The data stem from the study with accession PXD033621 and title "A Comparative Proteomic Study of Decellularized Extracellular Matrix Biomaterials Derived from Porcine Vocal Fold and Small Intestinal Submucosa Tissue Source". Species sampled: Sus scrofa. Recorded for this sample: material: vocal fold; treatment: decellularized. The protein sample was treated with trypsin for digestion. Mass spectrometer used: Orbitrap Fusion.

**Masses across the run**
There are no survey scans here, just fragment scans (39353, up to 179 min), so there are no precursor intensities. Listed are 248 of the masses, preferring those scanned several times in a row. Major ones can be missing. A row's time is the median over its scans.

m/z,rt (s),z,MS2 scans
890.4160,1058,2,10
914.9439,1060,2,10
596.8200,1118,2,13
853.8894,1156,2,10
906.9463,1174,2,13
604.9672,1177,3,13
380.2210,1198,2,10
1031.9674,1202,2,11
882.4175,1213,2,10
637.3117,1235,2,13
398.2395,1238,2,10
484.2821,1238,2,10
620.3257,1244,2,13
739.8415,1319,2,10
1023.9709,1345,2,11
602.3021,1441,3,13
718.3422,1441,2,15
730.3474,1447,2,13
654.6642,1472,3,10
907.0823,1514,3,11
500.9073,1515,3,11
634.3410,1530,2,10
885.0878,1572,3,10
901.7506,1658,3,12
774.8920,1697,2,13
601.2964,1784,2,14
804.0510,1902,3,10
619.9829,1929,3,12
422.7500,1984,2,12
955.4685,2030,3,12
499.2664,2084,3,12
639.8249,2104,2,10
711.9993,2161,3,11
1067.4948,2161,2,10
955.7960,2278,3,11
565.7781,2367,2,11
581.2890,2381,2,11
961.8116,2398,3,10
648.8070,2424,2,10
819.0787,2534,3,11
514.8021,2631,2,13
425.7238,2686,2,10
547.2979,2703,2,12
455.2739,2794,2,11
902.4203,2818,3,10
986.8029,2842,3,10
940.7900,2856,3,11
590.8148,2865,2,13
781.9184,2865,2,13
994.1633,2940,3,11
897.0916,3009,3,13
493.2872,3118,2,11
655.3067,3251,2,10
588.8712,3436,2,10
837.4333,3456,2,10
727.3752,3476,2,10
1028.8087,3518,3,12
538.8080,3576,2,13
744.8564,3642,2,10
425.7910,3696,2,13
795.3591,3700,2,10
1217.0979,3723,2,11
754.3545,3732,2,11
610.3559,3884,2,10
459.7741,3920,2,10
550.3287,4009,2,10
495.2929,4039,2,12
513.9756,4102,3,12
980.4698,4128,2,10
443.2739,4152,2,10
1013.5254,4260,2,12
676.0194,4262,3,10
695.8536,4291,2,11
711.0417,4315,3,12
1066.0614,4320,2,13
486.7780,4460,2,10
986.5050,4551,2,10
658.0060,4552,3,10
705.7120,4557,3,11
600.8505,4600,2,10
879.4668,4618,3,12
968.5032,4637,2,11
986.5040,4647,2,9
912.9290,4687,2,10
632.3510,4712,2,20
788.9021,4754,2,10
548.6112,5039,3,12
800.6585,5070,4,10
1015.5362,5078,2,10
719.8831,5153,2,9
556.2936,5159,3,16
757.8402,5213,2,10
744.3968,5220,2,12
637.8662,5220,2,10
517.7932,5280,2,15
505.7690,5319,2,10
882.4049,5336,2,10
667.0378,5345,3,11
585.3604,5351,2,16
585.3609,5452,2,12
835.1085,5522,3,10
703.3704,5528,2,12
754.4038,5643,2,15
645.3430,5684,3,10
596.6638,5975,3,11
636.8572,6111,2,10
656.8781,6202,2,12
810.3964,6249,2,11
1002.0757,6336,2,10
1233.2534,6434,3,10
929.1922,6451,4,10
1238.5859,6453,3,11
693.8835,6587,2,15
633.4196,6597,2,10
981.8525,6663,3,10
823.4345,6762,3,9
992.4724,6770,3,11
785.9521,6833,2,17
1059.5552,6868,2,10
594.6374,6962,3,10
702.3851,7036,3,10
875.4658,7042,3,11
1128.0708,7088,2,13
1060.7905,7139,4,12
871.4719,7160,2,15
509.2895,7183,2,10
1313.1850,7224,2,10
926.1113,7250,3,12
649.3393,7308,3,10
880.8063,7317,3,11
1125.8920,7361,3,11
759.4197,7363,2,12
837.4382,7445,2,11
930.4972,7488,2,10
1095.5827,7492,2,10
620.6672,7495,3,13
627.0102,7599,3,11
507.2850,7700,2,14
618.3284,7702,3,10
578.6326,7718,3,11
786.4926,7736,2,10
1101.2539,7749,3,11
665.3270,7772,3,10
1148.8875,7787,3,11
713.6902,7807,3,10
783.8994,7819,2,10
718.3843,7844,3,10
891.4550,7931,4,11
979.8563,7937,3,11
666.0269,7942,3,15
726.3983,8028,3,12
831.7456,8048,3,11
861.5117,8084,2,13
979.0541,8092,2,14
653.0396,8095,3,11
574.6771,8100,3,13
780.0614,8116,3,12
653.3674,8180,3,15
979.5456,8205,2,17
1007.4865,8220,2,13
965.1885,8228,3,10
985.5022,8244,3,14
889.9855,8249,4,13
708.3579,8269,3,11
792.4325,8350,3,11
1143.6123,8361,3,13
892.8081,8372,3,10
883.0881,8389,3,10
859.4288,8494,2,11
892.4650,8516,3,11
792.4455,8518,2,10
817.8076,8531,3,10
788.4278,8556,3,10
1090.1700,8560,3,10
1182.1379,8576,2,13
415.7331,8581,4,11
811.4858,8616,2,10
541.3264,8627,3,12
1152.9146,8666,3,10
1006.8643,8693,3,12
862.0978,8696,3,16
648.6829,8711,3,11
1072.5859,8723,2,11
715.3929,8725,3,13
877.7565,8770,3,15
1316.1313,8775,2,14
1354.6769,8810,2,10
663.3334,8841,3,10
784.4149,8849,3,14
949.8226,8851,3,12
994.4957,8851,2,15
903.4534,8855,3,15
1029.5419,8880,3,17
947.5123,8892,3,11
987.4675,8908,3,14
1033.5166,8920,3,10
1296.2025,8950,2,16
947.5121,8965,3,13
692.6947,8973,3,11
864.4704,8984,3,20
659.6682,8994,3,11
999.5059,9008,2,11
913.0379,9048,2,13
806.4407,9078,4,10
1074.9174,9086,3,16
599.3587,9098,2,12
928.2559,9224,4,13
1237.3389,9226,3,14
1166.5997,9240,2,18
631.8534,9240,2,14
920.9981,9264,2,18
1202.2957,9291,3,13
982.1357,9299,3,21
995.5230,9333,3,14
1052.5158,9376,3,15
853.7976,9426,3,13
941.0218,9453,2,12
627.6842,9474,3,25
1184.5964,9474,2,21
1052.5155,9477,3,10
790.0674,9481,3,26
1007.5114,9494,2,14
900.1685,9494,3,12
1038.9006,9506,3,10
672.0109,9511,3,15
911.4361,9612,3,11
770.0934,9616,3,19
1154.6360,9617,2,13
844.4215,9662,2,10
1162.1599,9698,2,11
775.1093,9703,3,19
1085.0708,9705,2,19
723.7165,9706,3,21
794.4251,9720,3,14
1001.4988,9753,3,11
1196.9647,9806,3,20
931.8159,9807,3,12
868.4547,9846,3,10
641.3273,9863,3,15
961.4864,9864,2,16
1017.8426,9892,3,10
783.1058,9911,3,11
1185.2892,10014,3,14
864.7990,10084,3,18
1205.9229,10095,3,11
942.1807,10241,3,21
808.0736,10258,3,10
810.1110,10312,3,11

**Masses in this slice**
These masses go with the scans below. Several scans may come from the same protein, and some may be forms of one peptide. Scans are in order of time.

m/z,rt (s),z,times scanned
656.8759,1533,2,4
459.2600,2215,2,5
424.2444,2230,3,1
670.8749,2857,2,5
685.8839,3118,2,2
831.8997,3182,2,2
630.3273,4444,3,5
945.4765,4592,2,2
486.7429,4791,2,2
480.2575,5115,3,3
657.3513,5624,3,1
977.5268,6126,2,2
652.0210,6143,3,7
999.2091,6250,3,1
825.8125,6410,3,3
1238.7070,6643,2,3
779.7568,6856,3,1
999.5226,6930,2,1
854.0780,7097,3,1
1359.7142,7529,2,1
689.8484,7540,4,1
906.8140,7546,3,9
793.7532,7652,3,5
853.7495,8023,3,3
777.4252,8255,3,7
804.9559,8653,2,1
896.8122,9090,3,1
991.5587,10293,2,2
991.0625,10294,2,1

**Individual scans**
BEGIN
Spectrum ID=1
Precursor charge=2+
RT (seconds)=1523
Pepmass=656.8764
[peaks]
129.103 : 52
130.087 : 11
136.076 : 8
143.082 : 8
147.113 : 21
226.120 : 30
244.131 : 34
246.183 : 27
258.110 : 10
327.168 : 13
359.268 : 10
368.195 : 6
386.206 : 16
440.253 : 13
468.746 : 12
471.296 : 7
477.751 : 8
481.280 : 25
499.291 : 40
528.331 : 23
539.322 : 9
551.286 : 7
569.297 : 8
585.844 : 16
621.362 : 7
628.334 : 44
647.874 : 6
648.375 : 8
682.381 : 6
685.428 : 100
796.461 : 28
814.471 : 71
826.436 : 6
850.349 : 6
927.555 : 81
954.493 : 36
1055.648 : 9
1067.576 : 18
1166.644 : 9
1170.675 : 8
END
Fragment matches: 147.113 y1+ +K, 246.183 y2+ +V, 359.268 y3+ +I, 685.428 y6+ +PTQ, 814.471 y7+ +E, 927.555 y8+ +L, 1055.648 y9+ +K, 528.331 y9++, 1170.675 y10+ +D, 585.844 y10++, 621.362 y11++ +A, 143.082 b2+ +AA, 258.110 b3+ +D, 386.206 b4+ +K, 499.291 b5+ +L, 628.334 b6+ +E, 826.436 b8+ +PT, 954.493 b9+ +Q, 477.751 b9++, 1067.576 b10+ +I, 1166.644 b11+ +V, 129.103 y1-H2O+, 130.087 y1-NH3+, 796.461 y7-H2O+, 368.195 b4-H2O+, 481.280 b5-H2O+, 468.746 b9-H2O++, 471.296 a5+, 647.874 parent-H2O++, 244.131 internal DK, 327.168 internal PTQ, 440.253 internal PTQI, 539.322 internal PTQIV, 648.375 parent-H2O++ M+1
ID: AADKLEPTQIVK
Probability correct: 99%
Other candidates: none in contention

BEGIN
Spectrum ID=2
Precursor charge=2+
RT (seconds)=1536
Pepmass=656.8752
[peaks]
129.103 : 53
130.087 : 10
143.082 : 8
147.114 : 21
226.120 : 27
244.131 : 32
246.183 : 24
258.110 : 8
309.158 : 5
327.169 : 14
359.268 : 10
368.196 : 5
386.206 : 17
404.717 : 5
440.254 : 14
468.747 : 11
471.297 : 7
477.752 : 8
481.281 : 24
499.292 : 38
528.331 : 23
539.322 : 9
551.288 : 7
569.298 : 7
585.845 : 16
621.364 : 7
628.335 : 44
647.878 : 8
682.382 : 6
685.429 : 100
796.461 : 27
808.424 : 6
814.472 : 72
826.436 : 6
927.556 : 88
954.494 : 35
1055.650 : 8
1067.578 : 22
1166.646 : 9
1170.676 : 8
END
Same precursor as scan 1 and at about the same time. Shared peaks include scan 1's y6+, y7+, y8+, y9+, y9++, y10+, y10++ and y11++.
Fragment matches: 147.114 y1+ +K, 246.183 y2+ +V, 359.268 y3+ +I, 685.429 y6+ +PTQ, 814.472 y7+ +E, 927.556 y8+ +L, 1055.650 y9+ +K, 528.331 y9++, 1170.676 y10+ +D, 585.845 y10++, 621.364 y11++ +A, 143.082 b2+ +AA, 258.110 b3+ +D, 386.206 b4+ +K, 499.292 b5+ +L, 628.335 b6+ +E, 826.436 b8+ +PT, 954.494 b9+ +Q, 477.752 b9++, 1067.578 b10+ +I, 1166.646 b11+ +V, 129.103 y1-H2O+, 130.087 y1-NH3+, 796.461 y7-H2O+, 368.196 b4-H2O+, 481.281 b5-H2O+, 808.424 b8-H2O+, 404.717 b8-H2O++, 468.747 b9-H2O++, 471.297 a5+, 647.878 parent-H2O++, 244.131 internal DK, 309.158 internal PTQ-H2O, 327.169 internal PTQ, 440.254 internal PTQI, 539.322 internal PTQIV
ID: AADKLEPTQIVK
Probability correct: 99%
Other candidates: none in contention

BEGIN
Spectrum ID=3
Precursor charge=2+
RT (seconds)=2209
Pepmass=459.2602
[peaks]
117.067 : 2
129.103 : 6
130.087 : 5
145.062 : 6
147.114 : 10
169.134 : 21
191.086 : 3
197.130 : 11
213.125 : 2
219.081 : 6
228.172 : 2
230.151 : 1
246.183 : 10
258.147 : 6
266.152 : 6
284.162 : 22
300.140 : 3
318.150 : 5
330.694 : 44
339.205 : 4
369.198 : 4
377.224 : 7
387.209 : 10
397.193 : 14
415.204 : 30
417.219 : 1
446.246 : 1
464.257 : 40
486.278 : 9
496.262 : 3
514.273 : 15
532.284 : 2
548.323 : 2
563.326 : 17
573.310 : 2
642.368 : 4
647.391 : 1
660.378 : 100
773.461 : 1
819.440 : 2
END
Fragment matches: 147.114 y1+ +K, 246.183 y2+ +V, 377.224 y3+ +M, 464.257 y4+ +S, 563.326 y5+ +V, 660.378 y6+ +P, 330.694 y6++, 773.461 y7+ +I, 145.062 b2+ +SG, 258.147 b3+ +I, 129.103 y1-H2O+, 130.087 y1-NH3+, 228.172 y2-H2O+, 446.246 y4-H2O+, 642.368 y6-H2O+, 117.067 a2+, 230.151 a3+, 169.134 internal PV-CO, 191.086 internal SM-CO, 197.130 internal PV, 219.081 internal SM, 266.152 internal PVS-H2O, 284.162 internal PVS, 300.140 internal VSM-H2O, 318.150 internal VSM, 415.204 internal PVSM, 417.219 internal VSMV, 514.273 internal PVSMV
ID: SGIPVSMVK
Probability correct: 99%
Other candidates: none in contention

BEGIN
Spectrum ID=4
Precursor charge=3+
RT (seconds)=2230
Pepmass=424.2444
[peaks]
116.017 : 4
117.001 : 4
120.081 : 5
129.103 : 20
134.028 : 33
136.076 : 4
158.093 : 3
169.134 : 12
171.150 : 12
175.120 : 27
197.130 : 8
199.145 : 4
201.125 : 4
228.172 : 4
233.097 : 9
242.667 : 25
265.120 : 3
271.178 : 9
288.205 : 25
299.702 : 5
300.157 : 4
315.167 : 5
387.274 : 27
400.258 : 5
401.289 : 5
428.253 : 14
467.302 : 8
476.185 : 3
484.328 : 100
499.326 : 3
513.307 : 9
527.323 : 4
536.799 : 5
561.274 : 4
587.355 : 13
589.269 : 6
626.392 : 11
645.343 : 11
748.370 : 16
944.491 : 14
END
Fragment matches: 175.120 y1+ +R, 288.205 y2+ +L, 387.274 y3+ +V, 484.328 y4+ +P, 242.667 y4++, 645.343 y5+ +C(cm), 944.491 y8+ +GEL, 536.799 y9++ +K, 199.145 b2+ +VV, 513.307 b5+ +KGE, 626.392 b6+ +L, 158.093 y1-NH3+, 271.178 y2-NH3+, 467.302 y4-NH3+, 171.150 a2+, 169.134 internal PV-CO, 197.130 internal PV, 228.172 internal VK, 300.157 internal GEL, 315.167 internal KGE, 428.253 internal KGEL
ID: VVKGELC(cm)PVLR
Probability correct: 99%
Other candidates: none in contention

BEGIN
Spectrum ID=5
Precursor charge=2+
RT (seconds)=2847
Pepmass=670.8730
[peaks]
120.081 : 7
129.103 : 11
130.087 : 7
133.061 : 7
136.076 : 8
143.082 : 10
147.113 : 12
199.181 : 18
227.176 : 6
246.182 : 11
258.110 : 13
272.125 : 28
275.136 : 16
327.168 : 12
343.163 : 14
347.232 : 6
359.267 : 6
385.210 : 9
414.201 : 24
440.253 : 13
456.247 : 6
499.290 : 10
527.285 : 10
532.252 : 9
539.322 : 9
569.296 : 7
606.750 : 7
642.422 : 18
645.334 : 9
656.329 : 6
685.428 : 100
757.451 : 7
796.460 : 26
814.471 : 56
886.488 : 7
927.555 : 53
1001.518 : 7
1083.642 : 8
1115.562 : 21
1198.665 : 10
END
Compared with scan 1, the neutral mass is about 27.99 Da heavier. Shared peaks include scan 1's b2+, b3+, y1+, y2+, y3+, y6+, y7+ and y8+. Moved by the same mass: that scan's b4+ to 414.201, b5+ to 527.285, b6+ to 656.329, y9+ to 1083.642, y10+ to 1198.665.
Fragment matches: 147.113 y1+ +K, 246.182 y2+ +V, 359.267 y3+ +I, 685.428 y6+ +PTQ, 814.471 y7+ +E, 927.555 y8+ +L, 1083.642 y9+ +K(fo), 1198.665 y10+ +D, 143.082 b2+ +AA, 258.110 b3+ +D, 414.201 b4+ +K(fo), 527.285 b5+ +L, 656.329 b6+ +E, 129.103 y1-H2O+, 130.087 y1-NH3+, 796.460 y7-H2O+, 499.290 a5+, 272.125 internal DK(fo), 327.168 internal PTQ, 343.163 internal ADK(fo), 385.210 internal DK(fo)L, 440.253 internal PTQI, 456.247 internal ADK(fo)L, 539.322 internal PTQIV
ID: AADK(fo)LEPTQIVK
Probability correct: 90%
Other candidates: none in contention

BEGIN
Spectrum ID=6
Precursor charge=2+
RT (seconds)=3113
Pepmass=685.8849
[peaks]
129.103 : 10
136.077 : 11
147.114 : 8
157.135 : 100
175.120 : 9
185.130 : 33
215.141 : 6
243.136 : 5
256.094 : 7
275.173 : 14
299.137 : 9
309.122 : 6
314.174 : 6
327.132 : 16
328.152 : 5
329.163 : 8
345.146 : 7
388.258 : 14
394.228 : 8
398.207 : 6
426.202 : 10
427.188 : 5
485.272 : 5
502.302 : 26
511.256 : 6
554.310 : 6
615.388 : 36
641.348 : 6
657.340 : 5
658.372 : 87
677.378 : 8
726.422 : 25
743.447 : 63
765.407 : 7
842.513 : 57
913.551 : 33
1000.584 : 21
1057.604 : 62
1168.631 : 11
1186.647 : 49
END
Fragment matches: 147.114 y1+ +K, 275.173 y3+ +GA, 388.258 y4+ +L, 502.302 y5+ +N, 615.388 y6+ +L, 743.447 y7+ +Q, 842.513 y8+ +V, 913.551 y9+ +A, 1000.584 y10+ +S, 1057.604 y11+ +G, 1186.647 y12+ +E, 185.130 b2+ +AI, 314.174 b3+ +E, 129.103 y1-H2O+, 485.272 y5-NH3+, 726.422 y7-NH3+, 1168.631 y12-H2O+, 511.256 b6-H2O+, 157.135 a2+, 677.378 parent-NH3++, 215.141 internal IE-CO, 243.136 internal IE, 345.146 internal EGSA
ID: AIEGSAVQLNLGAK
Probability correct: 99%
Other candidates: none in contention

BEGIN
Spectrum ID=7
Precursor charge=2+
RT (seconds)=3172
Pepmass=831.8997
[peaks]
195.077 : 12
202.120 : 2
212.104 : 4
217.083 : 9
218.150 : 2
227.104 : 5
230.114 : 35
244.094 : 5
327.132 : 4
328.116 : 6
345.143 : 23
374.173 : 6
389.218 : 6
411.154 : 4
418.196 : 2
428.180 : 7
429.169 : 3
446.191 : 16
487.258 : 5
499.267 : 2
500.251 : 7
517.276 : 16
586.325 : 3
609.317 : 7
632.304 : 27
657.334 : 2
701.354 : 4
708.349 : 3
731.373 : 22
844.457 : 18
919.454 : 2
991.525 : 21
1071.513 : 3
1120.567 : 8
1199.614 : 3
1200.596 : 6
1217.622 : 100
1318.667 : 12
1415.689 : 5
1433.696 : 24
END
Fragment matches: 218.150 y2+ +AK, 389.218 y4+ +GN, 517.276 y5+ +Q, 632.304 y6+ +D, 731.373 y7+ +V, 844.457 y8+ +L, 991.525 y9+ +F, 1120.567 y10+ +E, 1217.622 y11+ +P, 609.317 y11++, 1318.667 y12+ +T, 1433.696 y13+ +D, 230.114 b2+ +TQ, 345.143 b3+ +D, 446.191 b4+ +T, 500.251 y5-NH3+, 487.258 y9-H2O++, 1199.614 y11-H2O+, 1200.596 y11-NH3+, 1415.689 y13-H2O+, 708.349 y13-H2O++, 212.104 b2-H2O+, 327.132 b3-H2O+, 328.116 b3-NH3+, 428.180 b4-H2O+, 429.169 b4-NH3+, 202.120 a2+, 418.196 a4+, 217.083 internal DT, 227.104 internal PE, 244.094 internal QD, 374.173 internal PEF, 586.325 internal PEFLV, 701.354 internal PEFLVD
ID: TQDTPEFLVDQGNAK
Probability correct: 99%
Other candidates: none in contention

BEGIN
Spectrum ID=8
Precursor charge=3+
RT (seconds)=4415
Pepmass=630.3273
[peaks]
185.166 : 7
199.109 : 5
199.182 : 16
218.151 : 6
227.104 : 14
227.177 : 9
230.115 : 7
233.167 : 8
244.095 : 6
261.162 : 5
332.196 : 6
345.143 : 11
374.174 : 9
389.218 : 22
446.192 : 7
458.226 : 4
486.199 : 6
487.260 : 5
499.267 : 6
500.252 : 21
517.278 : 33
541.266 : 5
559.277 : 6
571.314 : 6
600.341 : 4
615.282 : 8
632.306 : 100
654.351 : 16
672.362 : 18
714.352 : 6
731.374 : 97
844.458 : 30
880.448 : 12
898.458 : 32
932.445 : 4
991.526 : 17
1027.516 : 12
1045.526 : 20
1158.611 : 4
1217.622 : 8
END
Against scan 7, the neutral mass is about 226.18 Da heavier. The peaks in common include scan 7's y2+, y4+, y5+, y6+, y7+, y8+, y9+ and y11+. Moved by the same mass: that scan's b3+ to 571.314 (b5+ here), b4+ to 672.362 (b6+ here).
Fragment matches: 218.151 y2+ +AK, 332.196 y3+ +N, 389.218 y4+ +G, 517.278 y5+ +Q, 632.306 y6+ +D, 731.374 y7+ +V, 844.458 y8+ +L, 991.526 y9+ +F, 1217.622 y11+ +PE, 227.177 b2+ +IL, 571.314 b5+ +TQD, 672.362 b6+ +T, 898.458 b8+ +PE, 1045.526 b9+ +F, 1158.611 b10+ +L, 500.252 y5-NH3+, 615.282 y6-NH3+, 714.352 y7-NH3+, 487.260 y9-H2O++, 654.351 b6-H2O+, 880.448 b8-H2O+, 1027.516 b9-H2O+, 199.182 a2+, 199.109 internal TP, 227.104 internal PE, 230.115 internal TQ, 233.167 internal FL-CO, 244.095 internal QD, 261.162 internal FL, 345.143 internal TQD, 374.174 internal PEF, 446.192 internal TQDT, 458.226 internal LTQD
ID: ILTQDTPEFLVDQGNAK
Probability correct: 99%
Other candidates: none in contention

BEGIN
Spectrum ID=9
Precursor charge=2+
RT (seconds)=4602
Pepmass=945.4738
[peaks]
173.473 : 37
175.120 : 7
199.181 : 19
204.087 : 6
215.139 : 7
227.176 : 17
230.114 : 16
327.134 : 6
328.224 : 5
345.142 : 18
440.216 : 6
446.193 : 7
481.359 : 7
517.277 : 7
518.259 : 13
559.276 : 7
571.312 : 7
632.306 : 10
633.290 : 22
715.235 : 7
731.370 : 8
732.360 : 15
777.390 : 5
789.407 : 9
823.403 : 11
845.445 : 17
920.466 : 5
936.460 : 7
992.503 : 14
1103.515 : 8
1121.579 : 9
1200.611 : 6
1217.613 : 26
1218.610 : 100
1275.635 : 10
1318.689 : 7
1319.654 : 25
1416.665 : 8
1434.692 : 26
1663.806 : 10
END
Fragment matches: 518.259 y5+, 633.290 y6+ +D, 732.360 y7+ +V, 845.445 y8+ +L, 992.503 y9+ +F, 1218.610 y11+ +PE, 1319.654 y12+ +T, 1434.692 y13+ +D, 1663.806 y15+ +TQ, 227.176 b2+ +IL, 328.224 b3+ +T, 571.312 b5+ +QD, 1200.611 y11-H2O+, 1416.665 y13-H2O+, 823.403 y15-H2O++, 199.181 a2+, 215.139 internal LT, 230.114 internal TQ, 327.134 internal TQD-H2O, 345.142 internal TQD, 446.193 internal TQDT
ID: ILTQDTPEFLVDQGN(deam)AK
Probability correct: 50%
Other candidates: ILTQDTPEFLVDQ(deam)GNAK - 45%
Too few site-determining ions to place the modification firmly.

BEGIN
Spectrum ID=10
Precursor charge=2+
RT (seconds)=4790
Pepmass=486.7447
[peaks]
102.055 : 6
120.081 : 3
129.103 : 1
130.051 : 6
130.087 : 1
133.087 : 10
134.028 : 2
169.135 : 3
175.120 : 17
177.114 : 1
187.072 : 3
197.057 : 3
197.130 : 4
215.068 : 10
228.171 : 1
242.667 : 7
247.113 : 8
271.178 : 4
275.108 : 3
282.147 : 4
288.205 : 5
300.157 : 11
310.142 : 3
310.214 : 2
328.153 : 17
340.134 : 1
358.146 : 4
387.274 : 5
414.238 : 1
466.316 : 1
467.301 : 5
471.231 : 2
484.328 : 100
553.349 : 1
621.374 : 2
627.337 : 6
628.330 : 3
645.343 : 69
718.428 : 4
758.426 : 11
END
Relative to scan 4, the neutral mass is about 298.24 Da lighter. The peaks in common include scan 4's y1+, y2+, y3+, y4+, y4++ and y5+. Shifted by that mass: that scan's b5+ to 215.068 (b2+ here), b6+ to 328.153 (b3+ here).
Fragment matches: 175.120 y1+ +R, 288.205 y2+ +L, 387.274 y3+ +V, 484.328 y4+ +P, 242.667 y4++, 645.343 y5+ +C(cm), 758.426 y6+ +L, 215.068 b2+ +(fo)-GE, 328.153 b3+ +L, 271.178 y2-NH3+, 466.316 y4-H2O+, 467.301 y4-NH3+, 197.057 b2-H2O+, 310.142 b3-H2O+, 187.072 a2+, 300.157 a3+, 169.135 internal PV-CO, 197.130 internal PV, 247.113 internal LC(cm)-CO, 275.108 internal LC(cm), 310.214 internal PVL, 358.146 internal C(cm)PV, 471.231 internal LC(cm)PV, 102.055 imm E
ID: (fo)-GELC(cm)PVLR
Probability correct: 90%
Other candidates: none in contention

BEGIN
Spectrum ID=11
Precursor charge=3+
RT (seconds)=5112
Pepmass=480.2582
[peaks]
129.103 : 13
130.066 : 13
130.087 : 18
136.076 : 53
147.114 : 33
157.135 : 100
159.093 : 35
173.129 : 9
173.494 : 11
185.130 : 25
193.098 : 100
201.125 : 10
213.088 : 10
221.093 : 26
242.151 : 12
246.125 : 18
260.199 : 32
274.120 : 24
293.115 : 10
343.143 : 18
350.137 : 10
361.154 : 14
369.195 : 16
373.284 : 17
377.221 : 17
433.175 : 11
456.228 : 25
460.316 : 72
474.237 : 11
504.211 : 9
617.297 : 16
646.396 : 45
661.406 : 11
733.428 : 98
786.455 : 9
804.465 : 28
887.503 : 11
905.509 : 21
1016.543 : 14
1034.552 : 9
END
Fragment matches: 147.114 y1+ +K, 260.199 y2+ +I, 373.284 y3+ +L, 460.316 y4+ +S, 646.396 y5+ +W, 733.428 y6+ +S, 804.465 y7+ +A, 905.509 y8+ +T, 1034.552 y9+ +E, 185.130 b2+ +AL, 242.151 b3+ +G, 129.103 y1-H2O+, 130.087 y1-NH3+, 786.455 y7-H2O+, 887.503 y8-H2O+, 1016.543 y9-H2O+, 617.297 b6-H2O+, 157.135 a2+, 173.129 internal SL-CO, 193.098 internal GY-CO, 201.125 internal SL, 221.093 internal GY, 246.125 internal SW-CO, 274.120 internal SW, 293.115 internal YE, 343.143 internal SWS-H2O, 350.137 internal GYE, 361.154 internal SWS, 474.237 internal SWSL, 136.076 imm Y, 159.093 imm W
ID: ALGYETASWSLIK
Probability correct: 99%
Other candidates: none in contention

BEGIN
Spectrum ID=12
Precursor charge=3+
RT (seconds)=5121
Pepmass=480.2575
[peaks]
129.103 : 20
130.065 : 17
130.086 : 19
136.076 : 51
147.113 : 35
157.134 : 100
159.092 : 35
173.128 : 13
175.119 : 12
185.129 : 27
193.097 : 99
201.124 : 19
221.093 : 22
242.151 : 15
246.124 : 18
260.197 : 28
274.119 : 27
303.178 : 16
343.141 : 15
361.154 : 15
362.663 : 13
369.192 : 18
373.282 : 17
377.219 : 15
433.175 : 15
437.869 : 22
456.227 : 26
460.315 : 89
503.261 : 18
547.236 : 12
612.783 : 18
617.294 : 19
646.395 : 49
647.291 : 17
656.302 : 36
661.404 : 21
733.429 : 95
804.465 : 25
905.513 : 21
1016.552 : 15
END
The same precursor as scan 11 and at about the same time. Shared peaks include that scan's y1+, y2+, y3+, y4+, y5+, y6+, y7+ and y8+.
Fragment matches: 147.113 y1+ +K, 260.197 y2+ +I, 373.282 y3+ +L, 460.315 y4+ +S, 646.395 y5+ +W, 733.429 y6+ +S, 804.465 y7+ +A, 905.513 y8+ +T, 185.129 b2+ +AL, 242.151 b3+ +G, 129.103 y1-H2O+, 130.086 y1-NH3+, 1016.552 y9-H2O+, 617.294 b6-H2O+, 157.134 a2+, 173.128 internal SL-CO, 193.097 internal GY-CO, 201.124 internal SL, 221.093 internal GY, 246.124 internal SW-CO, 274.119 internal SW, 343.141 internal SWS-H2O, 361.154 internal SWS, 136.076 imm Y, 159.092 imm W
ID: ALGYETASWSLIK
Probability correct: 99%
Other candidates: none in contention

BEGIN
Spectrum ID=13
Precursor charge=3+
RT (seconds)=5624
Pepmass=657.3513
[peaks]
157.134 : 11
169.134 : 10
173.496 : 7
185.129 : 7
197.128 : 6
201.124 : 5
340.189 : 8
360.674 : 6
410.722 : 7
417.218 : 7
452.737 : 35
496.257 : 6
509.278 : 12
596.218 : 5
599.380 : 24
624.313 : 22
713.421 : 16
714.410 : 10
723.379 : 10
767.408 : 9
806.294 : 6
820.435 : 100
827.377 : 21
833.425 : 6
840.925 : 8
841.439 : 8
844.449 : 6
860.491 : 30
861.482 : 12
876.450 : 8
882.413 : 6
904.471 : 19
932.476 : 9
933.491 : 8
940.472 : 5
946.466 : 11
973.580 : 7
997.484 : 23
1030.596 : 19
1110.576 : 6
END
Fragment matches: 599.380 y5+, 713.421 y6+ +N, 860.491 y7+ +F, 973.580 y8+ +L, 1030.596 y9+ +G, 827.377 b7+, 940.472 b8+ +I, 997.484 b9+ +G, 1110.576 b10+ +L, 933.491 b9-CH4SO+, 340.189 internal PEL
ID: IHLM(ox)NSDIGLFNPELLK
Probability correct: 90%
Other candidates: none in contention

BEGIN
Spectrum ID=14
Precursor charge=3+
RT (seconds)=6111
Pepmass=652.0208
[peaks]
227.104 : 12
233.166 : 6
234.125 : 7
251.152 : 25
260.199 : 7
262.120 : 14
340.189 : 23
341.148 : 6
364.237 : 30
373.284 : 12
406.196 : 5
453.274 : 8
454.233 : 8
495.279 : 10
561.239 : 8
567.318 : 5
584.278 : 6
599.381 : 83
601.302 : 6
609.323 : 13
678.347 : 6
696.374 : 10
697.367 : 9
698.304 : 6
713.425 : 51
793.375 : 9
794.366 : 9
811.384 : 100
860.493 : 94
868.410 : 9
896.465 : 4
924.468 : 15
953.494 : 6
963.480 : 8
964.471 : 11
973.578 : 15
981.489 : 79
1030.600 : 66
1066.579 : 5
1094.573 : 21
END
Against scan 13, this peptide measures about 15.99 Da lighter. Shared peaks include scan 13's y5+, y6+, y7+, y8+ and y9+. Shifted by that mass: that scan's b7+ to 811.384, b8+ to 924.468, b9+ to 981.489, b10+ to 1094.573.
Fragment matches: 260.199 y2+ +LK, 373.284 y3+ +L, 599.381 y5+ +PE, 713.425 y6+ +N, 860.493 y7+ +F, 973.578 y8+ +L, 1030.600 y9+ +G, 251.152 b2+ +IH, 364.237 b3+ +L, 495.279 b4+ +M, 609.323 b5+ +N, 811.384 b7+ +SD, 406.196 b7++, 924.468 b8+ +I, 981.489 b9+ +G, 1094.573 b10+ +L, 678.347 b12++ +FN, 793.375 b7-H2O+, 963.480 b9-H2O+, 964.471 b9-NH3+, 953.494 a9+, 1066.579 a10+, 227.104 internal PE, 234.125 internal FN-CO, 262.120 internal FN, 340.189 internal PEL, 341.148 internal NPE, 453.274 internal PELL, 454.233 internal NPEL
ID: IHLMNSDIGLFNPELLK
Probability correct: 99%
Other candidates: none in contention

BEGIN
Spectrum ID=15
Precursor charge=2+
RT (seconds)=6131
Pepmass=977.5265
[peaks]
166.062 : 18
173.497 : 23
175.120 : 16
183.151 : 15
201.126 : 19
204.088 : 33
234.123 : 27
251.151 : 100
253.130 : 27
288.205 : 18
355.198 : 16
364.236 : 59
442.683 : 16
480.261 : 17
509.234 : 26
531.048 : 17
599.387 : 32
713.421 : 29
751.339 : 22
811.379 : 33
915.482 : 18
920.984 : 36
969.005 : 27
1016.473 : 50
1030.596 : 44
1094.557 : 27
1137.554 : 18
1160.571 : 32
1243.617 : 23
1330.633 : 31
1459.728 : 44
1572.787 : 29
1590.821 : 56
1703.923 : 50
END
The same neutral mass as scan 14, at another charge and at about the same time. The peaks in common include that scan's b2+, b3+, b7+, b10+, y6+ and y9+.
Fragment matches: 713.421 y6+, 1030.596 y9+ +GLF, 1590.821 y14+, 1703.923 y15+ +L, 920.984 y16++ +H, 251.151 b2+ +IH, 364.236 b3+ +L, 811.379 b7+, 1094.557 b10+ +IGL, 969.005 parent-NH3++
ID: IHLMNSDIGLFNPELLK
Probability correct: 99%
Other candidates: none in contention

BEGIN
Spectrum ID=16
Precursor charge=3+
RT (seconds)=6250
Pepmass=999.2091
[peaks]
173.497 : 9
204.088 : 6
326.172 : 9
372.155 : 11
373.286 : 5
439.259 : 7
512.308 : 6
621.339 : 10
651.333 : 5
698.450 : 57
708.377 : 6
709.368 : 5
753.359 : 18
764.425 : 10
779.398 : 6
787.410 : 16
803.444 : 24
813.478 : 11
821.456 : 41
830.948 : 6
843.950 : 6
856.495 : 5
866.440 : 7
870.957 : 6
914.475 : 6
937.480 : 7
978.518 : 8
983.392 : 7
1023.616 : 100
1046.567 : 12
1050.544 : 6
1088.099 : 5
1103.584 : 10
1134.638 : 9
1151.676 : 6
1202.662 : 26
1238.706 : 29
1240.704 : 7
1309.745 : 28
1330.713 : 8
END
Fragment matches: 373.286 y3+ +LLK, 698.450 y6+ +PEV, 813.478 y7+ +D, 1023.616 y9+ +PL, 512.308 y9++, 1151.676 y10+ +Q, 1238.706 y11+ +S, 1309.745 y12+ +A, 1088.099 y20++, 621.339 b5+, 708.377 b6+ +S, 821.456 b7+ +L, 1046.567 b9+ +PQ, 1103.584 b10+ +G, 1202.662 b11+ +V, 1330.713 b12+ +Q, 787.410 b14++ +QD, 843.950 b15++ +I, 1134.638 y10-NH3+, 803.444 b7-H2O+, 870.957 b16-NH3++, 914.475 b17-NH3++, 326.172 internal PLD, 372.155 internal QQD, 439.259 internal PEVL
ID: LQEHLSLPQGVQQDIASQPLDPEVLLK
Probability correct: 99%
Other candidates: none in contention

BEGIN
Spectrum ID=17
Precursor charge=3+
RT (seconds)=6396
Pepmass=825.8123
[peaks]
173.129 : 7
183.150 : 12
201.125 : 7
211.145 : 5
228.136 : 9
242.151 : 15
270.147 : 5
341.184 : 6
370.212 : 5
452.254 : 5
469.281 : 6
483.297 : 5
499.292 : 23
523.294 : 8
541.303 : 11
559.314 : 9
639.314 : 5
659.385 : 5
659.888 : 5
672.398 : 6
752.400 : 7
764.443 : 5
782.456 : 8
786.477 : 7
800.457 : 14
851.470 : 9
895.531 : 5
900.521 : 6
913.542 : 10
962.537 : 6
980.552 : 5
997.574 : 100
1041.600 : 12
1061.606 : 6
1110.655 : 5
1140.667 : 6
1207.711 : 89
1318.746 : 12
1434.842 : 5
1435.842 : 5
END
Fragment matches: 786.477 y7+, 900.521 y8+ +N, 997.574 y9+ +P, 499.292 y9++, 1110.655 y10+ +L, 1207.711 y11+ +P, 1434.842 y13+ +VQ, 201.125 b2+ +VT, 559.314 b6+, 672.398 b7+ +L, 800.457 b8+ +Q, 913.542 b9+ +L, 1041.600 b10+ +Q, 1140.667 b11+ +V, 980.552 y9-NH3+, 1318.746 y12-NH3+, 659.385 y12-H2O++, 270.147 b3-H2O+, 341.184 b4-H2O+, 541.303 b6-H2O+, 895.531 b9-H2O+, 173.129 a2+, 183.150 internal PL-CO, 211.145 internal PL, 228.136 internal QV, 242.151 internal LQ, 370.212 internal QLQ, 469.281 internal QLQV, 483.297 internal LQLQ, 639.314 internal PNGQEL, 659.888 y12-H2O++ M+1, 1435.842 y13+ M+1
ID: VTSASILQLQVQPLPNGQELLVK
Probability correct: 99%
Other candidates: none in contention

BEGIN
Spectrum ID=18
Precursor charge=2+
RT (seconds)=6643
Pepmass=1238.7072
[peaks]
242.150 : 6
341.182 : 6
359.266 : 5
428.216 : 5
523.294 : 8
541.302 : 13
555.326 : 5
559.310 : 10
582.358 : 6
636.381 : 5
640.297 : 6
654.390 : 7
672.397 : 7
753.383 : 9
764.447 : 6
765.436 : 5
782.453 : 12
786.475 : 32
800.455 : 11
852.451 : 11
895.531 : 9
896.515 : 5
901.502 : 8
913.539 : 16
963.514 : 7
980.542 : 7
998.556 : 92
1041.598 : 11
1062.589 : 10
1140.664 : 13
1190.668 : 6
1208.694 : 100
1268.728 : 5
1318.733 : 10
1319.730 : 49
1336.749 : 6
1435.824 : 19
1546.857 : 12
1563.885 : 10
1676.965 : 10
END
Against scan 17, this peptide measures about 0.98 Da heavier. Recurring here: scan 17's b6+, b7+, b8+, b9+, b10+, b11+ and y7+. Shifted by that mass: that scan's y8+ to 901.502, y9+ to 998.556, y11+ to 1208.694, y13+ to 1435.824.
Fragment matches: 359.266 y3+ +LVK, 786.475 y7+, 901.502 y8+ +N(deam), 998.556 y9+ +P, 1208.694 y11+ +PL, 1336.749 y12+ +Q, 1435.824 y13+ +V, 1563.885 y14+ +Q, 1676.965 y15+ +L, 559.310 b6+, 672.397 b7+ +L, 800.455 b8+ +Q, 913.539 b9+ +L, 1041.598 b10+ +Q, 1140.664 b11+ +V, 1268.728 b12+ +Q, 980.542 y9-H2O+, 1318.733 y12-H2O+, 1319.730 y12-NH3+, 1546.857 y14-NH3+, 341.182 b4-H2O+, 428.216 b5-H2O+, 541.302 b6-H2O+, 654.390 b7-H2O+, 895.531 b9-H2O+, 896.515 b9-NH3+, 242.150 internal LQ, 640.297 internal PN(deam)GQEL
ID: VTSASILQLQVQPLPN(deam)GQELLVK
Probability correct: 99%
Other candidates: none in contention

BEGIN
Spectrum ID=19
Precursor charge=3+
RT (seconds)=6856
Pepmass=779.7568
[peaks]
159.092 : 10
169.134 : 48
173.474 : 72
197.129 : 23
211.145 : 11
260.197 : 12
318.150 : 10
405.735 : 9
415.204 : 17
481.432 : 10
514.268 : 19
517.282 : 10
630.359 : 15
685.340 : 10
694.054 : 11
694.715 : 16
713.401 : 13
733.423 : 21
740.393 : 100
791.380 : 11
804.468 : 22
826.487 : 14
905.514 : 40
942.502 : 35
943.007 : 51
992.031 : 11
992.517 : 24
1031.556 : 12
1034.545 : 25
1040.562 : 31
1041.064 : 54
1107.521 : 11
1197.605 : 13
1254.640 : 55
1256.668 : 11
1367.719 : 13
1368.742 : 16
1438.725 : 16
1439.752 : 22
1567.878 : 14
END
Relative to scan 11, the neutral mass is about 898.50 Da heavier. The peaks in common include that scan's y2+, y6+, y7+, y8+ and y9+.
Fragment matches: 260.197 y2+ +IK, 733.423 y6+, 804.468 y7+ +A, 905.514 y8+ +T, 1034.545 y9+ +E, 1197.605 y10+ +Y, 1254.640 y11+ +G, 1367.719 y12+ +L, 942.502 y17++, 992.031 y18++ +V, 1040.562 y19++ +P, 1031.556 y19-H2O++, 318.150 internal VSM, 415.204 internal PVSM, 514.268 internal PVSMV, 159.092 imm W, 943.007 y17++ M+1, 1041.064 y19++ M+1
ID: SGIPVSMVKALGYETASWSLIK
Probability correct: 99%
Other candidates: none in contention

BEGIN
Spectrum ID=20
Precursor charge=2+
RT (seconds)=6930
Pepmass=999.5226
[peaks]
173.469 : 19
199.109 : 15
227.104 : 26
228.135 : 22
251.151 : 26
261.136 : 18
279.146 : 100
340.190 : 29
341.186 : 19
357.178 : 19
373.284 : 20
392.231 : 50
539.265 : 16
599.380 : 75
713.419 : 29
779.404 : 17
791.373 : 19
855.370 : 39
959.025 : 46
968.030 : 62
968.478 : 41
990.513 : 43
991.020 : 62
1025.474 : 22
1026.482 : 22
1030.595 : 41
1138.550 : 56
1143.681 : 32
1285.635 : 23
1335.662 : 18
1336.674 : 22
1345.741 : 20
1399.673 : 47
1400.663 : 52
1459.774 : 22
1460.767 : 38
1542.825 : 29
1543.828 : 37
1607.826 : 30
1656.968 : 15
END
Relative to scan 13, the neutral mass is about 28.00 Da heavier. Recurring here: scan 13's y5+, y6+ and y9+. Shifted by that mass: scan 13's b7+ to 855.370, b9+ to 1025.474, b10+ to 1138.550.
Fragment matches: 373.284 y3+ +LLK, 599.380 y5+ +PE, 713.419 y6+ +N, 1030.595 y9+ +GLF, 1143.681 y10+ +I, 1345.741 y12+ +SD, 1459.774 y13+ +N, 279.146 b2+ +(fo)-IH, 392.231 b3+ +L, 539.265 b4+ +M(ox), 855.370 b7+ +NSD, 1025.474 b9+ +IG, 1138.550 b10+ +L, 1285.635 b11+ +F, 1399.673 b12+ +N, 1542.825 y14-CH4SO+, 261.136 b2-H2O+, 791.373 b7-CH4SO+, 251.151 a2+, 990.513 parent-H2O++, 991.020 parent-NH3++, 199.109 internal PE-CO, 227.104 internal PE, 340.190 internal PEL, 1026.482 b9+ M+1, 1460.767 y13+ M+1, 1543.828 y14-CH4SO+ M+1
ID: (fo)-IHLM(ox)NSDIGLFNPELLK
Probability correct: 80%
Other candidates: none in contention

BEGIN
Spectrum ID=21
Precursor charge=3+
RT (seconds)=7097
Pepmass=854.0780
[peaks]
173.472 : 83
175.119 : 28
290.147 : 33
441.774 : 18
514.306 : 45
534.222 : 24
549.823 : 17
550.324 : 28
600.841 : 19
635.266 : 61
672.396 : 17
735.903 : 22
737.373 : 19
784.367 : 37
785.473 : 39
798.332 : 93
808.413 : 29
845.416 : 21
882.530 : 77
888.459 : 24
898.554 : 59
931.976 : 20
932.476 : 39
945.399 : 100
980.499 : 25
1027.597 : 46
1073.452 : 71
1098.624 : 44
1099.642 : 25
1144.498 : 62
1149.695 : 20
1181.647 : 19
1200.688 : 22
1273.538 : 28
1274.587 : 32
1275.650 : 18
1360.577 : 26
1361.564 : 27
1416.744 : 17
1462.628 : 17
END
Fragment matches: no assignments
ID: no peptide assigned

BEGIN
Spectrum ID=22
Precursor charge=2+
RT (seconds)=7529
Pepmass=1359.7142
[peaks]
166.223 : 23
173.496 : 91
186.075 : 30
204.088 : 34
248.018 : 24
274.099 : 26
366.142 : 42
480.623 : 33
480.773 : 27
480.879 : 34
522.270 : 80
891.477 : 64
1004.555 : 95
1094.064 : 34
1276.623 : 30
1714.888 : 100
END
Fragment matches: 1276.623 y12+, 1714.888 y16+, 522.270 b5+, 891.477 b8+ +LQQ, 1004.555 b9+ +L
ID: DAVHVLQQLPLLDAMQESSQGVLAR
Probability correct: 60%
Other candidates: none in contention

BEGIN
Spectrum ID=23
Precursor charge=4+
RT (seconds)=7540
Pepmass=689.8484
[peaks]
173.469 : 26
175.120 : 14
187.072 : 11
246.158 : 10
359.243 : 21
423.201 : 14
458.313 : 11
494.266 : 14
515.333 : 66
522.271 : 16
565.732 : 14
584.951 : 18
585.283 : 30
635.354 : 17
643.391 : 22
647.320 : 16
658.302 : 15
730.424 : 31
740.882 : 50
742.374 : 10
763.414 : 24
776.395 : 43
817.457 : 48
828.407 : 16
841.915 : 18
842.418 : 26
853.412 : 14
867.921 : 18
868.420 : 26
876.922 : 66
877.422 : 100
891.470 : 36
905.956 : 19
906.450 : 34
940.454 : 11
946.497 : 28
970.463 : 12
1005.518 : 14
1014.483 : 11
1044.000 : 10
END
Fragment matches: 175.120 y1+ +R, 246.158 y2+ +A, 359.243 y3+ +L, 458.313 y4+ +V, 515.333 y5+ +G, 643.391 y6+ +Q, 730.424 y7+ +S, 817.457 y8+ +S, 946.497 y9+ +E, 876.922 y16++, 187.072 b2+ +DA, 423.201 b4+ +VH, 522.271 b5+ +V, 635.354 b6+ +L, 763.414 b7+ +Q, 891.470 b8+ +Q, 740.882 b13++, 776.395 b14++ +A, 841.915 b15++ +M, 905.956 b16++ +Q, 970.463 b17++ +E, 867.921 y16-H2O++, 494.266 b9-NH3++, 842.418 b15++ M+1, 868.420 y16-H2O++ M+1, 877.422 y16++ M+1, 906.450 b16++ M+1
ID: DAVHVLQQLPLLDAMQESSQGVLAR with a calcium ion in place of two protons (+37.947 Da); the site is not settled
Probability correct: 90%
Other candidates: none in contention

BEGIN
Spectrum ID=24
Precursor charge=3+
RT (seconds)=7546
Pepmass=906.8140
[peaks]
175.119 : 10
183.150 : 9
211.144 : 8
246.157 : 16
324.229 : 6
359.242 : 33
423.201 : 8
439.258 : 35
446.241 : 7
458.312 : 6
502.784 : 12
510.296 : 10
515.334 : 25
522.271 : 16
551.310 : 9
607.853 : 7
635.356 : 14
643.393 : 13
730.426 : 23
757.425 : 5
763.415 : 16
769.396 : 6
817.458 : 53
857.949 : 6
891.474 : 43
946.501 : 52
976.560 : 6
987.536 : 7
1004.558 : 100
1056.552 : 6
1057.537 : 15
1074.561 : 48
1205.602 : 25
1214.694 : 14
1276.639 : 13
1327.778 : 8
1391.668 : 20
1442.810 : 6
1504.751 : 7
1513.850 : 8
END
Relative to scan 23, the neutral mass is about 37.94 Da lighter. Shared peaks include that scan's y2+, y3+, y4+, y5+, y6+, y7+, y8+ and y9+. Shifted by that mass, divided by the ion's charge: scan 23's b14++ to 757.425, y16++ to 857.949.
Fragment matches: 175.119 y1+ +R, 246.157 y2+ +A, 359.242 y3+ +L, 458.312 y4+ +V, 515.334 y5+ +G, 643.393 y6+ +Q, 730.426 y7+ +S, 817.458 y8+ +S, 946.501 y9+ +E, 1074.561 y10+ +Q, 1205.602 y11+ +M, 1276.639 y12+ +A, 1391.668 y13+ +D, 1504.751 y14+ +L, 857.949 y16++ +PL, 423.201 b4+, 522.271 b5+ +V, 635.356 b6+ +L, 763.415 b7+ +Q, 891.474 b8+ +Q, 446.241 b8++, 1004.558 b9+ +L, 502.784 b9++, 551.310 b10++ +P, 1214.694 b11+ +L, 607.853 b11++, 1327.778 b12+ +L, 1442.810 b13+ +D, 1513.850 b14+ +A, 757.425 b14++, 1056.552 y10-H2O+, 1057.537 y10-NH3+, 987.536 b9-NH3+, 976.560 a9+, 183.150 internal LP-CO, 211.144 internal LP, 324.229 internal LPL, 439.258 internal PLLD, 510.296 internal PLLDA
ID: DAVHVLQQLPLLDAMQESSQGVLAR
Probability correct: 99%
Other candidates: none in contention

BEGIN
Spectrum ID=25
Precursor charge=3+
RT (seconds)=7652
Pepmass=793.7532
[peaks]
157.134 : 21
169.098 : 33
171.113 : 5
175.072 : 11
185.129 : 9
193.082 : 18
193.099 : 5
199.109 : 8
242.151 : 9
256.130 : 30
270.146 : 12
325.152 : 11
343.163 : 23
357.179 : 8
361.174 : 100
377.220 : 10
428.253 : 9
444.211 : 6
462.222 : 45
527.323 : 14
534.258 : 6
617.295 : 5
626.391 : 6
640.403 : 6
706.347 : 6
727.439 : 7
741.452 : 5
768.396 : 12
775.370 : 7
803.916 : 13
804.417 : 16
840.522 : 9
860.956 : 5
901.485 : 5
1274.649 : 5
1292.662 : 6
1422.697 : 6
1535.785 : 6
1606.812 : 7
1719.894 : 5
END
Fragment matches: 193.082 y2+ +SS, 361.174 y4+ +PA, 462.222 y5+ +T, 185.129 b2+ +AL, 242.151 b3+ +G, 534.258 b5+ +YE, 706.347 b7+ +TA, 1292.662 b12+, 1535.785 b14+ +KD, 768.396 b14++, 1606.812 b15+ +A, 803.916 b15++, 1719.894 b16+ +L, 175.072 y2-H2O+, 343.163 y4-H2O+, 444.211 y5-H2O+, 617.295 b6-H2O+, 775.370 b8-H2O+, 1274.649 b12-H2O+, 901.485 b17-NH3++, 157.134 a2+, 169.098 internal PA, 171.113 internal LG, 199.109 internal TP, 256.130 internal PAS, 270.146 internal TPA, 357.179 internal TPAS, 428.253 internal IKDA, 804.417 b15++ M+1
ID: ALGYETASWSLIKDALVVTPASS
Probability correct: 99%
Other candidates: none in contention

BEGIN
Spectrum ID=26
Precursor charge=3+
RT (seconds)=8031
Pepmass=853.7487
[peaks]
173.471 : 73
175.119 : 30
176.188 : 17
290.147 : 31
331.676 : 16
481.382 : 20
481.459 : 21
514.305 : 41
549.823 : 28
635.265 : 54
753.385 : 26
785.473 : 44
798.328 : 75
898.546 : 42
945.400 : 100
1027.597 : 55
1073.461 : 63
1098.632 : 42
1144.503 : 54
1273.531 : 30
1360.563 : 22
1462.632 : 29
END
Fragment matches: 175.119 y1+ +R, 290.147 y2+ +D, 635.265 y5+ +TED, 798.328 y6+ +Y, 945.400 y7+ +F, 1073.461 y8+ +Q, 1144.503 y9+ +A, 1273.531 y10+ +E, 1360.563 y11+ +S, 514.305 b4+, 785.473 b7+ +TLG, 898.546 b8+ +I, 1027.597 b9+ +E, 1098.632 b10+ +A, 549.823 b10++
ID: RPLFTLGIEATSEAQFYTEDDR
Probability correct: 99%
Other candidates: none in contention

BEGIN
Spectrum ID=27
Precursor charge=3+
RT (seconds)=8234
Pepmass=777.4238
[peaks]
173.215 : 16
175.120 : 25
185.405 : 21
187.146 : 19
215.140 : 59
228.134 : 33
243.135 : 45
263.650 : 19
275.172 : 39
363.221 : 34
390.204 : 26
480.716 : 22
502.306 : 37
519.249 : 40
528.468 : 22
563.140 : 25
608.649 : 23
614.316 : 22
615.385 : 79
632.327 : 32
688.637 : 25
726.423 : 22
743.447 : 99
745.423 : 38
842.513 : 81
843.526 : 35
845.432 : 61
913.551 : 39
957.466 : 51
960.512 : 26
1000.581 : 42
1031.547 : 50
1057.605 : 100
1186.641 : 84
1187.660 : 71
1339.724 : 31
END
Relative to scan 6, the neutral mass is about 959.49 Da heavier. The peaks in common include scan 6's y5+, y6+, y7+, y8+, y9+, y10+, y11+ and y12+.
Fragment matches: 275.172 y3+ +GAK, 502.306 y5+ +NL, 615.385 y6+ +L, 743.447 y7+ +Q, 842.513 y8+ +V, 913.551 y9+ +A, 1000.581 y10+ +S, 1057.605 y11+ +G, 1186.641 y12+ +E, 243.135 b2+ +LE, 390.204 b3+ +F, 519.249 b4+ +E, 632.327 b5+ +L, 745.423 b6+ +L, 960.512 b8+ +SQ, 1031.547 b9+ +A, 726.423 y7-NH3+, 614.316 b5-H2O+, 215.140 a2+, 228.134 internal VQ
ID: LEFELLSQAIEGSAVQLNLGAK
Probability correct: 99%
Other candidates: none in contention

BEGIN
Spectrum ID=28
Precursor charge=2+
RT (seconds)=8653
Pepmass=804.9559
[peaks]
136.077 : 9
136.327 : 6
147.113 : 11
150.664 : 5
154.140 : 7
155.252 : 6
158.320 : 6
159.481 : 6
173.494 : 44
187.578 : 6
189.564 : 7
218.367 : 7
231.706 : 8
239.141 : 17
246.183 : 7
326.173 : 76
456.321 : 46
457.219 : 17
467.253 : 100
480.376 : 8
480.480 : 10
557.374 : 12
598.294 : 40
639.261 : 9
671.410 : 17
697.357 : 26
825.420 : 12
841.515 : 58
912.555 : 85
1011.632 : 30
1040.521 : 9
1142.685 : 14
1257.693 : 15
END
Fragment matches: 147.113 y1+ +K, 246.183 y2+ +V, 456.321 y4+ +PL, 557.374 y5+ +T, 671.410 y6+ +N, 841.515 y8+ +GL, 912.555 y9+ +A, 1011.632 y10+ +V, 1257.693 y12+ +DM, 239.141 b2+ +(fo)-IP, 467.253 b4+ +LD, 598.294 b5+ +M, 697.357 b6+ +V, 825.420 b8+ +AG, 326.173 internal PLD
ID: (fo)-IPLDMVAGLNTPLVK
Probability correct: 90%
Other candidates: none in contention

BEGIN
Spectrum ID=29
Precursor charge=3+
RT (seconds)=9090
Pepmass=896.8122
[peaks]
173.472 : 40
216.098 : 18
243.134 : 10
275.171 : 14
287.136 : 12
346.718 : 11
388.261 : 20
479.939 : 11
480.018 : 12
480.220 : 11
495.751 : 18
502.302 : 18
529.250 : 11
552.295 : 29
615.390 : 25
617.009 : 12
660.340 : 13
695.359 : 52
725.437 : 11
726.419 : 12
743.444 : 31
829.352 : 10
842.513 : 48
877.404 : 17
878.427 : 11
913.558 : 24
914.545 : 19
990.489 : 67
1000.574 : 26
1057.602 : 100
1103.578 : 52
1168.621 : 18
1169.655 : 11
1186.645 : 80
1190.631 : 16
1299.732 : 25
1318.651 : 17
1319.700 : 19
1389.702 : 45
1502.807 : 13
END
Compared with scan 27, this peptide measures about 358.17 Da heavier. Shared peaks include scan 27's y5+, y6+, y7+, y8+, y9+, y10+, y11+ and y12+. Moved by the same mass: that scan's b4+ to 877.404 (b7+ here), b5+ to 990.489 (b8+ here), b6+ to 1103.578 (b9+ here), b8+ to 1318.651 (b11+ here), b9+ to 1389.702 (b12+ here).
Fragment matches: 275.171 y3+ +GAK, 388.261 y4+ +L, 502.302 y5+ +N, 615.390 y6+ +L, 743.444 y7+ +Q, 842.513 y8+ +V, 913.558 y9+ +A, 1000.574 y10+ +S, 1057.602 y11+ +G, 1186.645 y12+ +E, 1299.732 y13+ +I, 877.404 b7+, 990.489 b8+ +L, 495.751 b8++, 1103.578 b9+ +L, 552.295 b9++, 1318.651 b11+ +SQ, 1389.702 b12+ +A, 695.359 b12++, 1502.807 b13+ +I, 726.419 y7-NH3+, 1168.621 y12-H2O+, 216.098 internal SQ, 243.134 internal LE, 287.136 internal SQA
ID: SDRLEFELLSQAIEGSAVQLNLGAK
Probability correct: 99%
Other candidates: none in contention

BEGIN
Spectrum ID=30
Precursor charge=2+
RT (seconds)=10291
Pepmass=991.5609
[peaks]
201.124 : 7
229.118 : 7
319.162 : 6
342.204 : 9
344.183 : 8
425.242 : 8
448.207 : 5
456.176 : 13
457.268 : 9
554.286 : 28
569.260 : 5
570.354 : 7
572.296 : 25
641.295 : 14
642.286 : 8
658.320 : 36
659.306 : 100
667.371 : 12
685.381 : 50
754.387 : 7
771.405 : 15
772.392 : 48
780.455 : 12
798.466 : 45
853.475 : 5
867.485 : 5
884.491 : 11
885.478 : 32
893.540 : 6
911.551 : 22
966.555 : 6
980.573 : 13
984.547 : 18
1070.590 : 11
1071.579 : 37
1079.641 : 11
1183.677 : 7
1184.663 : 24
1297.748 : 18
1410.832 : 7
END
Fragment matches: 319.162 y3+ +N(deam)GK, 448.207 y4+ +E, 659.306 y6+ +PN, 772.392 y7+ +L, 885.478 y8+ +L, 984.547 y9+ +V, 1071.579 y10+ +S, 1184.663 y11+ +I, 1297.748 y12+ +L, 1410.832 y13+ +I, 229.118 b2+ +DI, 342.204 b3+ +I, 572.296 b5+ +TE, 685.381 b6+ +I, 798.466 b7+ +L, 911.551 b8+ +I, 641.295 y6-H2O+, 642.286 y6-NH3+, 754.387 y7-H2O+, 425.242 b4-H2O+, 554.286 b5-H2O+, 667.371 b6-H2O+, 780.455 b7-H2O+, 893.540 b8-H2O+, 980.573 b9-H2O+, 1079.641 b10-H2O+, 201.124 a2+, 344.183 internal ITE, 456.176 internal PNEN(deam), 457.268 internal IITE
ID: DIITEILISVLLPNEN(deam)GK
Probability correct: 90%
Other candidates: none in contention

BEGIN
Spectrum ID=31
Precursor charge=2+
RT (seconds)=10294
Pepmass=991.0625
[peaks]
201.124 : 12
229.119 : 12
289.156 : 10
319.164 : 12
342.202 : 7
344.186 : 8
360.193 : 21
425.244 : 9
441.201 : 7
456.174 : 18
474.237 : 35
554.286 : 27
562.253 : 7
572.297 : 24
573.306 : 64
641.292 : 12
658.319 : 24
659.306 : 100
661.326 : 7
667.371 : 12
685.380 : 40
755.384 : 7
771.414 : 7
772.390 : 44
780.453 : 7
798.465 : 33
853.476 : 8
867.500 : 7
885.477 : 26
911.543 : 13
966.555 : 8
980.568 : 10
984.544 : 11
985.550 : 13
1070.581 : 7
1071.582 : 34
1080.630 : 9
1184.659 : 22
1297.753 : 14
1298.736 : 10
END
Against scan 30, the neutral mass is about 1.00 Da lighter. Recurring here: scan 30's b2+, b3+, b5+, b6+, b7+ and b8+. Moved by the same mass: scan 30's y6+ to 658.319, y10+ to 1070.581.
Fragment matches: 658.319 y6+, 771.414 y7+ +L, 1070.581 y10+ +SVL, 229.119 b2+ +DI, 342.202 b3+ +I, 572.297 b5+ +TE, 685.380 b6+ +I, 798.465 b7+ +L, 911.543 b8+ +I, 641.292 y6-NH3+, 425.244 b4-H2O+, 554.286 b5-H2O+, 667.371 b6-H2O+, 780.453 b7-H2O+, 980.568 b9-H2O+, 201.124 a2+, 344.186 internal ITE
ID: DIITEILISVLLPNENGK
Probability correct: 90%
Other candidates: none in contention

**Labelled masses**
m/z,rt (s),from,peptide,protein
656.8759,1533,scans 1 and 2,AADKLEPTQIVK,BPIFB1
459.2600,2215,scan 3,SGIPVSMVK,BPIFB1
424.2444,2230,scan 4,VVKGELC(cm)PVLR,BPIFB1
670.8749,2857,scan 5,AADK(fo)LEPTQIVK,BPIFB1
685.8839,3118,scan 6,AIEGSAVQLNLGAK,BPIFB1
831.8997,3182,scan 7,TQDTPEFLVDQGNAK,BPIFB1
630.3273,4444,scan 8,ILTQDTPEFLVDQGNAK,BPIFB1
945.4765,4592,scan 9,ILTQDTPEFLVDQGN(deam)AK (site uncertain),BPIFB1
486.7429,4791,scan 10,(fo)-GELC(cm)PVLR,BPIFB1
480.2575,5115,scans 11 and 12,ALGYETASWSLIK,BPIFB1
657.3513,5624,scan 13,IHLM(ox)NSDIGLFNPELLK,BPIFB1
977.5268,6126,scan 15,IHLMNSDIGLFNPELLK,BPIFB1
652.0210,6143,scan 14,IHLMNSDIGLFNPELLK,BPIFB1
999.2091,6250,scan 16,LQEHLSLPQGVQQDIASQPLDPEVLLK,Bcl-2 Bcl-2 homology region 1-3 domain-containing protein (A0A8D0NLX7)
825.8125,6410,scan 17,VTSASILQLQVQPLPNGQELLVK,BPIFB1
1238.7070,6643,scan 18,VTSASILQLQVQPLPN(deam)GQELLVK,BPIFB1
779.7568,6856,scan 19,SGIPVSMVKALGYETASWSLIK,BPIFB1
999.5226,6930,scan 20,(fo)-IHLM(ox)NSDIGLFNPELLK (uncertain),"BPIFB1, if the peptide is right"
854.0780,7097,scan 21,not assigned,-
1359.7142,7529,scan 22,DAVHVLQQLPLLDAMQESSQGVLAR (uncertain),"BPIFB1, if the peptide is right"
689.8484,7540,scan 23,"DAVHVLQQLPLLDAMQESSQGVLAR and a calcium ion in place of two protons (+37.947 Da), position not fixed by the fragments",BPIFB1
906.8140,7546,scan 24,DAVHVLQQLPLLDAMQESSQGVLAR,BPIFB1
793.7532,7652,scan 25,ALGYETASWSLIKDALVVTPASS,BPIFB1
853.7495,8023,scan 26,RPLFTLGIEATSEAQFYTEDDR,BPIFB1
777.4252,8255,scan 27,LEFELLSQAIEGSAVQLNLGAK,BPIFB1
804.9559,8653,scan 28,(fo)-IPLDMVAGLNTPLVK,BPIFB1
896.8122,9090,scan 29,SDRLEFELLSQAIEGSAVQLNLGAK,BPIFB1
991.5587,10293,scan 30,DIITEILISVLLPNEN(deam)GK,BPIFB1
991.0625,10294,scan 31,DIITEILISVLLPNENGK,BPIFB1

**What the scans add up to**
- Scans 1, 2, 3, 4, 5, 6, 7, 8, 9, 10, 11, 12, 13, 14, 15, 17, 18, 19, 23, 24, 25, 26, 27, 28, 29, 30 and 31: 18 peptides of BPI fold containing family B member 1 (BPIFB1, A0A8D1KXC5). These scans cover residues 48-72, 86-123, 192-202, 224-248, 325-353, 370-391, 404-438 and 441-472 of its 472 residues. Scans 20 and 22 may belong here too.